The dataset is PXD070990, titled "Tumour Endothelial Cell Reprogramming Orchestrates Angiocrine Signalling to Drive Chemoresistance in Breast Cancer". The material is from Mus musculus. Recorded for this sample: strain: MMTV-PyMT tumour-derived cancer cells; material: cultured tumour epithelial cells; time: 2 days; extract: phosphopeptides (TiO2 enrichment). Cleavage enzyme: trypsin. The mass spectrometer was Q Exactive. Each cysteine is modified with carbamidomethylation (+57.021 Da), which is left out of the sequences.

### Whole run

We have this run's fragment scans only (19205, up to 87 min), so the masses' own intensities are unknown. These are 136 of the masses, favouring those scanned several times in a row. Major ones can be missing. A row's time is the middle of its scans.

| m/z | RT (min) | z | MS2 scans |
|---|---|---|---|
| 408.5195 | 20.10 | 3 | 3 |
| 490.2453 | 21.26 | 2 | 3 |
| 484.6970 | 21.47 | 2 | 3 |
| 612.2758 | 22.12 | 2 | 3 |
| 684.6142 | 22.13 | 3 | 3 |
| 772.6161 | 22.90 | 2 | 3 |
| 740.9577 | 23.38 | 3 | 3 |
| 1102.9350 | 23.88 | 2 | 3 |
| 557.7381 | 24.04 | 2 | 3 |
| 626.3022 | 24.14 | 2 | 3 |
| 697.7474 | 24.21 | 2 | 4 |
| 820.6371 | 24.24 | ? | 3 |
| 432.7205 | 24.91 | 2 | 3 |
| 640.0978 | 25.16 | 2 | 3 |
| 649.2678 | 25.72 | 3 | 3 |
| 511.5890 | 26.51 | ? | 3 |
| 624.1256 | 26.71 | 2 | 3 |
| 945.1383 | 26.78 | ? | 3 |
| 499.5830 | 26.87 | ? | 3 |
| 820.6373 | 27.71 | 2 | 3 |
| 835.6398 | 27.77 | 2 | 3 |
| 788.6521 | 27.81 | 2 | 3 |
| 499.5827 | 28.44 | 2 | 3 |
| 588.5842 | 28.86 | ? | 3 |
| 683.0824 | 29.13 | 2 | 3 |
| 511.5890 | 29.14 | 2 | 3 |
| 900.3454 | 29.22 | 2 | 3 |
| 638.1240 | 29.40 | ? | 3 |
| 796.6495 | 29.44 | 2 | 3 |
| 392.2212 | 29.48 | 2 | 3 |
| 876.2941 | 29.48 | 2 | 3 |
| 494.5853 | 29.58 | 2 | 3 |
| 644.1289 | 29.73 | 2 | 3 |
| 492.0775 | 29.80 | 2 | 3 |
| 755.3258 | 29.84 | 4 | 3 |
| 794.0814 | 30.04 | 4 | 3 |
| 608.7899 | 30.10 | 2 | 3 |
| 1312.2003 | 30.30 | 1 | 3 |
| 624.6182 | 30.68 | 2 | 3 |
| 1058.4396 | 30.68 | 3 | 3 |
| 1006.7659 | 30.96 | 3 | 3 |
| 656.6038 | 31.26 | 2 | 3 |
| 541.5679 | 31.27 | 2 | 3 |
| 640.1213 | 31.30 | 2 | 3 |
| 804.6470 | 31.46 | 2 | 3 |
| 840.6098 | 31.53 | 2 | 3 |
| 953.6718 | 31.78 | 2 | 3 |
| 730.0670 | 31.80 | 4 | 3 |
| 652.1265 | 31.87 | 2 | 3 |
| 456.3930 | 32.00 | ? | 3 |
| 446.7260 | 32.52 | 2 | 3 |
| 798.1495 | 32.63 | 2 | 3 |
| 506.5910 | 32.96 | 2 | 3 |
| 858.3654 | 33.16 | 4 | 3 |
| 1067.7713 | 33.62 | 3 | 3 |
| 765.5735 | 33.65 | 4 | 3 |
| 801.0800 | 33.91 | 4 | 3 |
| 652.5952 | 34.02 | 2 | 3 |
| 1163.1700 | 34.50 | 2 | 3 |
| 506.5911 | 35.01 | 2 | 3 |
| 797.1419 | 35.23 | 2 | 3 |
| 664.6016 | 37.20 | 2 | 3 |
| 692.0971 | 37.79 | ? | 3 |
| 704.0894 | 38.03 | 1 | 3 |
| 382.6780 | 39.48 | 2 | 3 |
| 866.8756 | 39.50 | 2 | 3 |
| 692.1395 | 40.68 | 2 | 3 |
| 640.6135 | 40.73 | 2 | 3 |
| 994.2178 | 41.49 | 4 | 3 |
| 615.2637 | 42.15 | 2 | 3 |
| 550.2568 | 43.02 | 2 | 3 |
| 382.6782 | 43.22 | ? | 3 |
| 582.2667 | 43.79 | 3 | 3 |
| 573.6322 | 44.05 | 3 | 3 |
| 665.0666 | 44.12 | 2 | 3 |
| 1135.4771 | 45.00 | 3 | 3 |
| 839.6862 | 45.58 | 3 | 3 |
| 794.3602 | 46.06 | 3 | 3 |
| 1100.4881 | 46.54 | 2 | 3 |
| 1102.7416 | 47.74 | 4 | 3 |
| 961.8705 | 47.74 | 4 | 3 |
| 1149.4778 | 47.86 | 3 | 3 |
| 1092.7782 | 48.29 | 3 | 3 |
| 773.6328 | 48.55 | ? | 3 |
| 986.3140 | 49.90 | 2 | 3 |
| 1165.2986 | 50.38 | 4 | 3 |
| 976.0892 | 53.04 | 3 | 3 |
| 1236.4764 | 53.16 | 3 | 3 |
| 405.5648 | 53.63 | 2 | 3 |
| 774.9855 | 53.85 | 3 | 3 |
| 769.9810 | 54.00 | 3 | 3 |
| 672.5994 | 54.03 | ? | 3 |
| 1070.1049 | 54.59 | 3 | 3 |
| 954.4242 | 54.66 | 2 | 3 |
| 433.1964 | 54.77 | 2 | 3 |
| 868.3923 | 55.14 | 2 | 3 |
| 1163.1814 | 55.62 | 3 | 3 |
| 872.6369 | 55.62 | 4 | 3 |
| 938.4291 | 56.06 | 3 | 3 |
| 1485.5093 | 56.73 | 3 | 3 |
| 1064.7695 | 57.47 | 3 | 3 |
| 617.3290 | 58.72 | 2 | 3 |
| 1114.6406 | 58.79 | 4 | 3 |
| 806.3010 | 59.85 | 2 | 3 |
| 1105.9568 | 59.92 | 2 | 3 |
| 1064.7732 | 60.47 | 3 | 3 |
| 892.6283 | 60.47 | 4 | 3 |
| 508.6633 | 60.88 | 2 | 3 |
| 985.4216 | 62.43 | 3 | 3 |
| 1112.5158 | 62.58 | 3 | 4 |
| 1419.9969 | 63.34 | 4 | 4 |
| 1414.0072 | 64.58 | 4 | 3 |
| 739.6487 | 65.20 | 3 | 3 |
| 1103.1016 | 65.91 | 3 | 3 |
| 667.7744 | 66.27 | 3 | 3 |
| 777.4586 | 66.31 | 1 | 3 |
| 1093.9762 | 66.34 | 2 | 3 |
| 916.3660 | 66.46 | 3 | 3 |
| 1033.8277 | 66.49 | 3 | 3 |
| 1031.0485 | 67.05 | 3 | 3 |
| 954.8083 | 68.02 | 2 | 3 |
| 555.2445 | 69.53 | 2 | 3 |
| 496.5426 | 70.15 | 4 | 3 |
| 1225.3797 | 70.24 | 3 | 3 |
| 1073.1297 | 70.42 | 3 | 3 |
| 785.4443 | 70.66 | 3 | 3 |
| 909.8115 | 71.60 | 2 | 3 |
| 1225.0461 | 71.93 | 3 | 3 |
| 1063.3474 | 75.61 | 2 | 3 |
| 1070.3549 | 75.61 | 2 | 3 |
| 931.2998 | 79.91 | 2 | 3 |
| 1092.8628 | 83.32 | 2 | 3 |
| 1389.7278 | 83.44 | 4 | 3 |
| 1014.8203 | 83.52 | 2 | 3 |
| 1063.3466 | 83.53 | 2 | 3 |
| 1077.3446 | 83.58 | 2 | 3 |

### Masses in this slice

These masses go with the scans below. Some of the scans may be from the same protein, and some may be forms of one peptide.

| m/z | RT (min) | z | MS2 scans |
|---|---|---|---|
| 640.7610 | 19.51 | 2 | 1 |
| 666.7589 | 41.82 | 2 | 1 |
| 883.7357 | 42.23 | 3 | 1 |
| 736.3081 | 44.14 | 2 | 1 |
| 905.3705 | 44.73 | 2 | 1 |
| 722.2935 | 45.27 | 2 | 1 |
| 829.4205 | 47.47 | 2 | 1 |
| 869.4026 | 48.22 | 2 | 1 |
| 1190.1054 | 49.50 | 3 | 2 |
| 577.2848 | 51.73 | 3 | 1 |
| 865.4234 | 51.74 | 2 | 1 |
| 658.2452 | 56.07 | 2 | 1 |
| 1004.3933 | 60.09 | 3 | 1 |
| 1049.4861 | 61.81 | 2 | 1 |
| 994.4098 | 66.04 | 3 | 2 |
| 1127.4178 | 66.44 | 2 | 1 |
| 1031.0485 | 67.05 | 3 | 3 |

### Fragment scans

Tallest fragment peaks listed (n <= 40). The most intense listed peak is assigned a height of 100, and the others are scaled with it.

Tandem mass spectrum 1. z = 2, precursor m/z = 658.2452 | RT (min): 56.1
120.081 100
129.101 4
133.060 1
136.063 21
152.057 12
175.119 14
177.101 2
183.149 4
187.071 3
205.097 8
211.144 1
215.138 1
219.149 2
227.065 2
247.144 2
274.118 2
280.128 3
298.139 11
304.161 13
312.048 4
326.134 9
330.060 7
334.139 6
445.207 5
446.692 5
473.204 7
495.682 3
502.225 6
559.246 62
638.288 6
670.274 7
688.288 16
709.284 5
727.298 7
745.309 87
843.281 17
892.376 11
Call: (pyro)-QDVFGEGS(ph)EER (99%)
Assignments: 120.081 is imm. F | 175.119 is y1 | 177.101 is int. FG-28 | 187.071 is int. GE | 205.097 is int. FG | 219.149 is int. VF-28 | 227.065 is b2 | 247.144 is int. VF | 280.128 is y5-98^2 | 298.139 is a3 | 304.161 is y2 | 326.134 is b3 | 334.139 is int. FGE | 445.207 is a4 | 446.692 is y8-98^2 | 473.204 is b4 | 495.682 is y8^2 | 502.225 is y4-98 | 559.246 is y5-98 | 688.288 is y6-98 | 745.309 is y7-98 | 843.281 is y7 | 892.376 is y8-98

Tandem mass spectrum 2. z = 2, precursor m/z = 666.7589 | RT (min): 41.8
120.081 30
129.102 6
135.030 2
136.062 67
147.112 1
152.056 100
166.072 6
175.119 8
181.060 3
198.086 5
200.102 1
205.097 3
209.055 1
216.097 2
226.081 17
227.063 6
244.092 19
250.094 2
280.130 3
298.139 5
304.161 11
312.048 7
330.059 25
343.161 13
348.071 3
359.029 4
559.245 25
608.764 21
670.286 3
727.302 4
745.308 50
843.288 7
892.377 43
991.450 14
Against scan 1, the neutral mass is about 17.03 Da heavier. Recurring here: that scan's y1, y2 and y7. Shifted by that mass: scan 1's b2 to 244.092, b3 to 343.161.
Call: QDVFGEGS(ph)EER (99%)
Assignments: 120.081 is imm. F | 175.119 is y1 | 205.097 is int. FG | 216.097 is a2 | 226.081 is b2-18 | 227.063 is b2-17 | 244.092 is b2 | 280.130 is y5-98^2 | 304.161 is y2 | 343.161 is b3 | 559.245 is y5-98 | 745.308 is y7-98 | 843.288 is y7 | 892.377 is y8-98 | 991.450 is y9-98

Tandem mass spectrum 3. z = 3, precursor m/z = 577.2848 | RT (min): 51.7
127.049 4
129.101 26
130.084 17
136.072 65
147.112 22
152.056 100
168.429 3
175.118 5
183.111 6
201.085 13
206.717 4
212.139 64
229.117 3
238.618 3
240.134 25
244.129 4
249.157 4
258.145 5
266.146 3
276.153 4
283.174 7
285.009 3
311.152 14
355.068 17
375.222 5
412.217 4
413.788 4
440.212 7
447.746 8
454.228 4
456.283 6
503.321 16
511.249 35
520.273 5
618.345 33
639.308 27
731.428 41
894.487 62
Call: GS(ph)LAEAQVYLDKVEK (99%)
Assignments: 127.049 is b2-98 | 129.101 is y1-18 | 130.084 is y1-17 | 147.112 is y1 | 201.085 is int. AE | 229.117 is int. LD | 240.134 is b3-98 | 244.129 is int. DK | 258.145 is y2-18 | 276.153 is y2 | 375.222 is y3 | 440.212 is b5-98 | 447.746 is y7^2 | 456.283 is int. LDKV | 503.321 is y4 | 511.249 is b6-98 | 520.273 is int. YLDK | 618.345 is y5 | 639.308 is b7-98 | 731.428 is y6 | 894.487 is y7

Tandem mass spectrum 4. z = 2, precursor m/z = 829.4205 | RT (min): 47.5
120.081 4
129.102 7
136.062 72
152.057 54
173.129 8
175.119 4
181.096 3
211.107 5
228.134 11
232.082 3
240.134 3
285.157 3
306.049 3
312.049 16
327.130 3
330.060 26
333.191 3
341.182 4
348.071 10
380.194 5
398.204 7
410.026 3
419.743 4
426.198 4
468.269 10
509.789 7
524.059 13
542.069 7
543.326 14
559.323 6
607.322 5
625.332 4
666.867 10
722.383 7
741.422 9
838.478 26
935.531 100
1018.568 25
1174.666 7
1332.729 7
Call: VQGTGVT(ph)PPPTPLGTR (99%)
Assignments: 175.119 is y1 | 211.107 is b2-17 | 228.134 is b2 | 285.157 is b3 | 333.191 is y3 | 419.743 is y8^2 | 426.198 is b5-17 | 468.269 is y9^2 | 509.789 is y10-98^2 | 543.326 is y5 | 559.323 is y11-98^2 | 625.332 is b7-98 | 666.867 is y14-98^2 | 722.383 is b8-98 | 741.422 is y7 | 838.478 is y8 | 935.531 is y9 | 1018.568 is y10-98 | 1174.666 is y12-98 | 1332.729 is y14-98

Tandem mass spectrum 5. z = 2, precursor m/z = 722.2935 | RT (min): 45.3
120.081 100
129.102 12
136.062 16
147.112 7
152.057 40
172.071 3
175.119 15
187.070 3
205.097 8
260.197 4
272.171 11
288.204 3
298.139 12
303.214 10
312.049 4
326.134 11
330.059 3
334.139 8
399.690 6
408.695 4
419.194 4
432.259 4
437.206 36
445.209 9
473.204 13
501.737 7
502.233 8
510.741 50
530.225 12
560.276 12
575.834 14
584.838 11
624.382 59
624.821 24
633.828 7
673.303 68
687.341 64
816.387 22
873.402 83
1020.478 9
Compared with scan 1, this peptide measures about 128.10 Da heavier. Shared peaks include that scan's b3 and b4. Shifted by that mass: scan 1's y1 to 303.214 (y2 here), y2 to 432.259 (y3 here).
Call: (pyro)-QDVFGEGS(ph)EERK (99%)
Assignments: 120.081 is imm. F | 129.102 is y1-18 | 147.112 is y1 | 187.070 is int. GE | 205.097 is int. FG | 298.139 is a3 | 303.214 is y2 | 326.134 is b3 | 334.139 is int. FGE | 408.695 is y7-98^2 | 419.194 is int. DVFG | 432.259 is y3 | 437.206 is y8-98^2 | 445.209 is a4 | 473.204 is b4 | 502.233 is a5 | 510.741 is y9-98^2 | 530.225 is b5 | 560.276 is y10-98^2 | 673.303 is p-98^2 | 687.341 is y6-98 | 816.387 is y7-98 | 873.402 is y8-98 | 1020.478 is y9-98

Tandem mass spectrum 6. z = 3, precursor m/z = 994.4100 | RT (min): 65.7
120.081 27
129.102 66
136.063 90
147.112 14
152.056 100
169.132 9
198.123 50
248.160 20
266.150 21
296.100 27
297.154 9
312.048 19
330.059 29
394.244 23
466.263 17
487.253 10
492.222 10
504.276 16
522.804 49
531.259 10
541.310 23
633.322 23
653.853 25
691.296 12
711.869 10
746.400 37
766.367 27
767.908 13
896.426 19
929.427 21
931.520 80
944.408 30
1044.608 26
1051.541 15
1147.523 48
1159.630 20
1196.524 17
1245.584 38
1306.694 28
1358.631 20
Call: KS(ph)PVFS(ph)DEDS(ph)DLDFDIGKLEQQTK (98%)
Assignments: 120.081 is imm. F | 129.102 is y1-18 | 147.112 is y1 | 198.123 is b2-98 | 248.160 is y2 | 296.100 is b2 | 394.244 is b4-98 | 466.263 is y8^2 | 487.253 is y4-17 | 492.222 is b4 | 504.276 is y4 | 522.804 is y9^2 | 541.310 is b5-98 | 633.322 is y5 | 653.853 is y11^2 | 746.400 is y6 | 767.908 is y13^2 | 931.520 is y8 | 1044.608 is y9 | 1159.630 is y10 | 1196.524 is y20-98^2 | 1306.694 is y11

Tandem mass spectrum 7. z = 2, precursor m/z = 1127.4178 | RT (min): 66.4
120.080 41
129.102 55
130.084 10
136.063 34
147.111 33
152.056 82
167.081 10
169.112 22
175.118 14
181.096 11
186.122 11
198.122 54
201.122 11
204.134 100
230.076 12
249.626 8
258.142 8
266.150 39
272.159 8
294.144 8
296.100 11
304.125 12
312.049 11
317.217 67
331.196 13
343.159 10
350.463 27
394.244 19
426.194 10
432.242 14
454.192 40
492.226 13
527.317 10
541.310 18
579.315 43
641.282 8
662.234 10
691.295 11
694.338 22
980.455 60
Against scan 6, this peptide measures about 727.39 Da lighter. Recurring here: scan 6's b2, b4 and y1. Moved by the same mass: that scan's y8 to 204.134 (y2 here), y9 to 317.217 (y3 here), y10 to 432.242 (y4 here), y11 to 579.315 (y5 here).
Call: KS(ph)PVFS(ph)DEDS(ph)DLDFDIGK (95%)
Assignments: 120.080 is imm. F | 129.102 is y1-18 | 130.084 is y1-17 | 147.111 is y1 | 186.122 is y2-18 | 198.122 is b2-98 | 204.134 is y2 | 296.100 is b2 | 317.217 is y3 | 394.244 is b4-98 | 432.242 is y4 | 492.226 is b4 | 541.310 is b5-98 | 579.315 is y5 | 694.338 is y6

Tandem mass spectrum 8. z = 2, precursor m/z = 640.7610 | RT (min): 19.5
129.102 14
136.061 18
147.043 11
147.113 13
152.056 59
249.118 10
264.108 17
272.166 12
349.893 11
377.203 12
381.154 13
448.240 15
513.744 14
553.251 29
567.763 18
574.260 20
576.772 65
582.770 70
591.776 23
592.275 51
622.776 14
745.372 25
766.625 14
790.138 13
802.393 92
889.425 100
Call: S(ph)SHSGPAEATEK (50%) or SS(ph)HSGPAEATEK (50%)
The site of the modification is ambiguous.
Assignments for the first candidate: 129.102 is y1-18 | 147.113 is y1 | 377.203 is y3 | 381.154 is b4-98 | 448.240 is y4 | 513.744 is y10^2 | 591.776 is p-98^2 | 745.372 is y7 | 802.393 is y8 | 889.425 is y9

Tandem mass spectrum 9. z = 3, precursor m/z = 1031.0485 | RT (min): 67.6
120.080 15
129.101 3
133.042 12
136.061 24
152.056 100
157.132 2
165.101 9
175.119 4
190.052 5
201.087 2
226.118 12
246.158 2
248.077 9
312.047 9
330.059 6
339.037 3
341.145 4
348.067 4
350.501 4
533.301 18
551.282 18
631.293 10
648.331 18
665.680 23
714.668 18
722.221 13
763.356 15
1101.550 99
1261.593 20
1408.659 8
Call: ATDS(ph)HS(ph)DS(ph)EEELAAFCPQLDDSTVAR (30%) or AT(ph)DSHS(ph)DS(ph)EEELAAFCPQLDDSTVAR (20%) or AT(ph)DS(ph)HSDS(ph)EEELAAFCPQLDDSTVAR (20%) or AT(ph)DS(ph)HS(ph)DSEEELAAFCPQLDDSTVAR (20%)
The site of the modification is ambiguous.
Assignments for the first candidate: 120.080 is imm. F | 133.042 is imm. C(cam) | 175.119 is y1 | 226.118 is int. PQ | 246.158 is y2 | 533.301 is y5 | 551.282 is y10^2 | 631.293 is y11^2 | 648.331 is y6 | 665.680 is b11-98^2 | 714.668 is b11^2 | 722.221 is b12-98^2 | 763.356 is y7 | 1101.550 is y10 | 1261.593 is y11 | 1408.659 is y12

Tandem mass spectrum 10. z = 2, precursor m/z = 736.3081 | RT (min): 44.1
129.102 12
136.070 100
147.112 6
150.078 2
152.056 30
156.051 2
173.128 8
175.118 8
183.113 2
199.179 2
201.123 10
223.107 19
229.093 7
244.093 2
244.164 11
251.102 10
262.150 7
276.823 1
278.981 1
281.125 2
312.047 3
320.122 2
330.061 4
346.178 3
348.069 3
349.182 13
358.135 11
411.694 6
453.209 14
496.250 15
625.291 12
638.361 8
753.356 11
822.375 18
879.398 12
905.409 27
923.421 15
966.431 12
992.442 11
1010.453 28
Call: LSYSTS(ph)QEFSSR (95%)
Assignments: 173.128 is a2 | 175.118 is y1 | 183.113 is b2-18 | 201.123 is b2 | 262.150 is y2 | 346.178 is b3-18 | 349.182 is y3 | 411.694 is y7-98^2 | 496.250 is y4 | 625.291 is y5 | 753.356 is y6 | 822.375 is y7-98 | 923.421 is y8-98 | 1010.453 is y9-98

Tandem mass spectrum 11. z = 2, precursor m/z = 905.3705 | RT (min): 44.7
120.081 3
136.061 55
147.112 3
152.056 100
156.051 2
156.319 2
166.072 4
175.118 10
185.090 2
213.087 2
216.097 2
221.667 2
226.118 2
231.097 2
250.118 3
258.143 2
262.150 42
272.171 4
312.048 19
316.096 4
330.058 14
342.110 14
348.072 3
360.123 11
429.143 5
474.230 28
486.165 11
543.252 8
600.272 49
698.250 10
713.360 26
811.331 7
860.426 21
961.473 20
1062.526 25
Call: ETM(ox)SGQTTFLGS(ph)PDSR (99%)
Assignments: 120.081 is imm. F | 175.118 is y1 | 213.087 is b2-18 | 231.097 is b2 | 262.150 is y2 | 360.123 is b3-18 | 474.230 is y4 | 543.252 is y5-98 | 600.272 is y6-98 | 698.250 is y6 | 713.360 is y7-98 | 811.331 is y7 | 860.426 is y8-98 | 961.473 is y9-98 | 1062.526 is y10-98

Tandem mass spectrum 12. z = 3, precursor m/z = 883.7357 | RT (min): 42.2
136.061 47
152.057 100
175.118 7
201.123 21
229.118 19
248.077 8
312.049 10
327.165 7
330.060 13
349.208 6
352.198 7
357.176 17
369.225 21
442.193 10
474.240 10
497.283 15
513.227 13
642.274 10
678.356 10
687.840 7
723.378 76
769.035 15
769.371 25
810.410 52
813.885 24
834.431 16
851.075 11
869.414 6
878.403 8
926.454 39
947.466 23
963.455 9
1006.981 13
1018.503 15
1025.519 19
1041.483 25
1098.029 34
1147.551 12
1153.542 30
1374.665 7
Call: VEQLS(ph)SGLEHDNLEAHSPEQPPR (85%) or VEQLSS(ph)GLEHDNLEAHSPEQPPR (10%)
The site of the modification is ambiguous.
Assignments for the first candidate: 175.118 is y1 | 201.123 is a2 | 229.118 is b2 | 352.198 is y3-17 | 357.176 is b3 | 369.225 is y3 | 442.193 is int. SPEQ | 474.240 is y8^2 | 497.283 is y4 | 687.840 is y12^2 | 723.378 is y6 | 810.410 is y7 | 813.885 is y14^2 | 851.075 is p-98^3 | 878.403 is y15^2 | 947.466 is y8 | 963.455 is y17^2 | 1006.981 is y18^2 | 1018.503 is y9 | 1041.483 is y19-98^2 | 1098.029 is y20-98^2 | 1147.551 is y10 | 1374.665 is y12

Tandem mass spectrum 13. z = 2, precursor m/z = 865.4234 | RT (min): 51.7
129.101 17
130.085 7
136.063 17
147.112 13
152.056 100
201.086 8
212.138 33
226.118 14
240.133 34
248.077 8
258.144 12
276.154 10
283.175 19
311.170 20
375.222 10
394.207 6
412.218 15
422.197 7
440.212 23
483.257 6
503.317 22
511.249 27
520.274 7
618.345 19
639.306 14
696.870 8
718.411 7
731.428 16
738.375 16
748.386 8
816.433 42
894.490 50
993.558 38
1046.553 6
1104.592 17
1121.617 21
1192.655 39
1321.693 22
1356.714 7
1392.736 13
The same neutral mass as scan 3, at another charge and at about the same time. Recurring here: that scan's y1, y2, y3, y4, y5, y6 and y7.
Call: GS(ph)LAEAQVYLDKVEK (99%)
Assignments: 129.101 is y1-18 | 130.085 is y1-17 | 147.112 is y1 | 201.086 is int. AE | 240.133 is b3-98 | 258.144 is y2-18 | 276.154 is y2 | 311.170 is b4-98 | 375.222 is y3 | 440.212 is b5-98 | 503.317 is y4 | 511.249 is b6-98 | 520.274 is int. YLDK | 618.345 is y5 | 639.306 is b7-98 | 696.870 is y12^2 | 731.428 is y6 | 738.375 is b8-98 | 816.433 is p-98^2 | 894.490 is y7 | 993.558 is y8 | 1104.592 is y9-17 | 1121.617 is y9 | 1192.655 is y10 | 1321.693 is y11 | 1356.714 is b13-98 | 1392.736 is y12

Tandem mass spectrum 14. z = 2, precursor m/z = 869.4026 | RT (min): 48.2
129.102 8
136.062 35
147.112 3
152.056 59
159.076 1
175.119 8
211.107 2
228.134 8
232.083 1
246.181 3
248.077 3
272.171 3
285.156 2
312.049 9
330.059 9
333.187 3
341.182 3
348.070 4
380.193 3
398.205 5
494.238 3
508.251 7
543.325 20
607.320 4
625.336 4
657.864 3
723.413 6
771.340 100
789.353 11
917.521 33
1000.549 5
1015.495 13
Relative to scan 4, the neutral mass is about 79.96 Da heavier. Shared peaks include scan 4's b2, b3, y1, y3 and y5. Moved by the same mass, divided by the ion's charge: scan 4's y9 to 1015.495, y9^2 to 508.251.
Call: VQGT(ph)GVTPPPT(ph)PLGTR (55%) or VQGTGVT(ph)PPPT(ph)PLGTR (35%)
The site of the modification is ambiguous.
Assignments for the first candidate: 175.119 is y1 | 211.107 is b2-17 | 228.134 is b2 | 285.156 is b3 | 333.187 is y3 | 508.251 is y9^2 | 543.325 is y5 | 723.413 is y7-98 | 917.521 is y9-98 | 1015.495 is y9

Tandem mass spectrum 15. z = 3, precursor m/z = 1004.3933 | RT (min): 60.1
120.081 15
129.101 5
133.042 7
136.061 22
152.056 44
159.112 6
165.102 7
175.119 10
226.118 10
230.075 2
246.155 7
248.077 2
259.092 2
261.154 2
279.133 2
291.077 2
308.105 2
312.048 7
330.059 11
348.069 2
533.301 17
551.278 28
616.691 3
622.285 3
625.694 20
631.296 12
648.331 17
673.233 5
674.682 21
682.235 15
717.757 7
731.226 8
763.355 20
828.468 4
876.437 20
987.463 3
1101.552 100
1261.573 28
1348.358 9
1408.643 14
Call: ATDS(ph)HS(ph)DSEEELAAFCPQLDDSTVAR (20%) or ATDS(ph)HSDS(ph)EEELAAFCPQLDDSTVAR (20%) or ATDSHS(ph)DS(ph)EEELAAFCPQLDDSTVAR (20%) or AT(ph)DSHS(ph)DSEEELAAFCPQLDDSTVAR (10%)
The site of the modification is ambiguous.
Assignments for the first candidate: 120.081 is imm. F | 133.042 is imm. C(cam) | 175.119 is y1 | 226.118 is int. PQ | 246.155 is y2 | 259.092 is int. EE | 308.105 is int. FC | 533.301 is y5 | 551.278 is y10^2 | 622.285 is y11-18^2 | 625.694 is b11-98^2 | 631.296 is y11^2 | 648.331 is y6 | 674.682 is b11^2 | 682.235 is b12-98^2 | 717.757 is b13-98^2 | 731.226 is b12^2 | 763.355 is y7 | 876.437 is y8 | 987.463 is y9-17 | 1101.552 is y10 | 1261.573 is y11 | 1348.358 is b11 | 1408.643 is y12

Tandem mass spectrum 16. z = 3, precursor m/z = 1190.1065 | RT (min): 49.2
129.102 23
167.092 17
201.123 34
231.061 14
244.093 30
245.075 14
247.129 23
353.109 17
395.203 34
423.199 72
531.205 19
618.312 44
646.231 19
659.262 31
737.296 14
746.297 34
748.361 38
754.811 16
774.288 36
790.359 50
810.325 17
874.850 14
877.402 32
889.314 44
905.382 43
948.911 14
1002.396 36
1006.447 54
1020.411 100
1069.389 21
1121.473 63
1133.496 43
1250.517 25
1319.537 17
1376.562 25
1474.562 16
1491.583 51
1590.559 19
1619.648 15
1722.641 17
Call: DLGHPVEEEDES(ph)GDQEDDDDEIDDGDKDQDI (99%)
Assignments: 201.123 is a2 | 231.061 is int. DD | 244.093 is int. DQ | 245.075 is int. ED | 247.129 is y2 | 395.203 is a4 | 423.199 is b4 | 618.312 is y5 | 746.297 is b14-98^2 | 748.361 is b7 | 790.359 is y7 | 810.325 is b15-98^2 | 874.850 is b16-98^2 | 877.402 is b8 | 905.382 is y8 | 1002.396 is y9-18 | 1006.447 is b9 | 1020.411 is y9 | 1121.473 is b10 | 1133.496 is y10 | 1250.517 is b11 | 1319.537 is b12-98 | 1376.562 is b13-98 | 1491.583 is b14-98 | 1619.648 is b15-98 | 1722.641 is y15

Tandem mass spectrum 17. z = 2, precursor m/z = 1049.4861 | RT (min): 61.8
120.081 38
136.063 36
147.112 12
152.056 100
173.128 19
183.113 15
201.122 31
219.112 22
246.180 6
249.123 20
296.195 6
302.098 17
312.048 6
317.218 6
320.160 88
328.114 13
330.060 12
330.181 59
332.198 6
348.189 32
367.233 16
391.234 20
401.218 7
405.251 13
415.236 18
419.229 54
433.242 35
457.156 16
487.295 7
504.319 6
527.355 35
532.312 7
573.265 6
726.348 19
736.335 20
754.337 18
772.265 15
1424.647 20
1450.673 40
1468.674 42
Call: VTFALPDDEAEDTS(ph)PLAVK (80%) or VTFALPDDEAEDT(ph)SPLAVK (10%)
The site of the modification is ambiguous.
Assignments for the first candidate: 120.081 is imm. F | 147.112 is y1 | 173.128 is a2 | 183.113 is b2-18 | 201.122 is b2 | 246.180 is y2 | 317.218 is y3 | 320.160 is int. TFA | 328.114 is int. PDD | 330.181 is b3-18 | 332.198 is int. FAL | 348.189 is b3 | 391.234 is a4 | 401.218 is b4-18 | 419.229 is b4 | 433.242 is int. TFAL | 457.156 is int. PDDE | 504.319 is a5 | 527.355 is y5 | 532.312 is b5 | 1468.674 is y14-98

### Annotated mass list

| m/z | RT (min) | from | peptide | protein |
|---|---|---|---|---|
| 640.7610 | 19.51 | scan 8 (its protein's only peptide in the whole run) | S(ph)SHSGPAEATEK (site uncertain) | Mrc2 (rests on one peptide) |
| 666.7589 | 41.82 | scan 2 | QDVFGEGS(ph)EER | Slc38a10 |
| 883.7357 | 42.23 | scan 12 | VEQLS(ph)SGLEHDNLEAHSPEQPPR (site uncertain) | Pdxdc1 |
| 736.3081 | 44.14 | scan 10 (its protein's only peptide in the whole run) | LSYSTS(ph)QEFSSR | Fam171a1 (rests on one peptide) |
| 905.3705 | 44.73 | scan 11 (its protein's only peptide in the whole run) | ETM(ox)SGQTTFLGS(ph)PDSR | Osbpl5 (rests on one peptide) |
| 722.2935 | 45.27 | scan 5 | (pyro)-QDVFGEGS(ph)EERK | Slc38a10 |
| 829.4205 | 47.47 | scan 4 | VQGTGVT(ph)PPPTPLGTR | Pdxdc1 |
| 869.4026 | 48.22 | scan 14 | VQGT(ph)GVTPPPT(ph)PLGTR (site uncertain) | Pdxdc1 |
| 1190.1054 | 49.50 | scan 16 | DLGHPVEEEDES(ph)GDQEDDDDEIDDGDKDQDI | Uso1 |
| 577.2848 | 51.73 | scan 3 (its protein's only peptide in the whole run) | GS(ph)LAEAQVYLDKVEK | Ifit1bl1 (rests on one peptide) |
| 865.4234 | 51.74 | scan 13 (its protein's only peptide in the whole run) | GS(ph)LAEAQVYLDKVEK | Ifit1bl1 (rests on one peptide) |
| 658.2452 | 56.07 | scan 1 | (pyro)-QDVFGEGS(ph)EER | Slc38a10 |
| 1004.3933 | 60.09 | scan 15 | ATDS(ph)HS(ph)DSEEELAAFCPQLDDSTVAR (only a guess) | Retreg3, if the peptide is right |
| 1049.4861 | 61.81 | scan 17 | VTFALPDDEAEDTS(ph)PLAVK (site uncertain) | Mphosph10 |
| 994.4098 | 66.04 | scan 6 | KS(ph)PVFS(ph)DEDS(ph)DLDFDIGKLEQQTK | Mphosph10 |
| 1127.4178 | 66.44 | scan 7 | KS(ph)PVFS(ph)DEDS(ph)DLDFDIGK | Mphosph10 |
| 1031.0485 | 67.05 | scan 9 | ATDS(ph)HS(ph)DS(ph)EEELAAFCPQLDDSTVAR (site uncertain) | Retreg3 |

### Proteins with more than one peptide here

- Scans 1, 2 and 5: 2 peptides of Solute carrier family 38 member 10 (Slc38a10, Q5I012). These scans cover residues 880-891 of its 1090 residues.
- Scans 4, 12 and 14: 2 peptides of Pyridoxal-dependent decarboxylase domain-containing protein 1 (Pdxdc1, Q99K01). These scans cover residues 681-696 and 732-754 of its 787 residues.
- Scans 6, 7 and 17: 3 peptides of U3 small nucleolar ribonucleoprotein protein MPP10 (Mphosph10, Q810V0). These scans cover residues 163-186 and 333-351 of its 681 residues.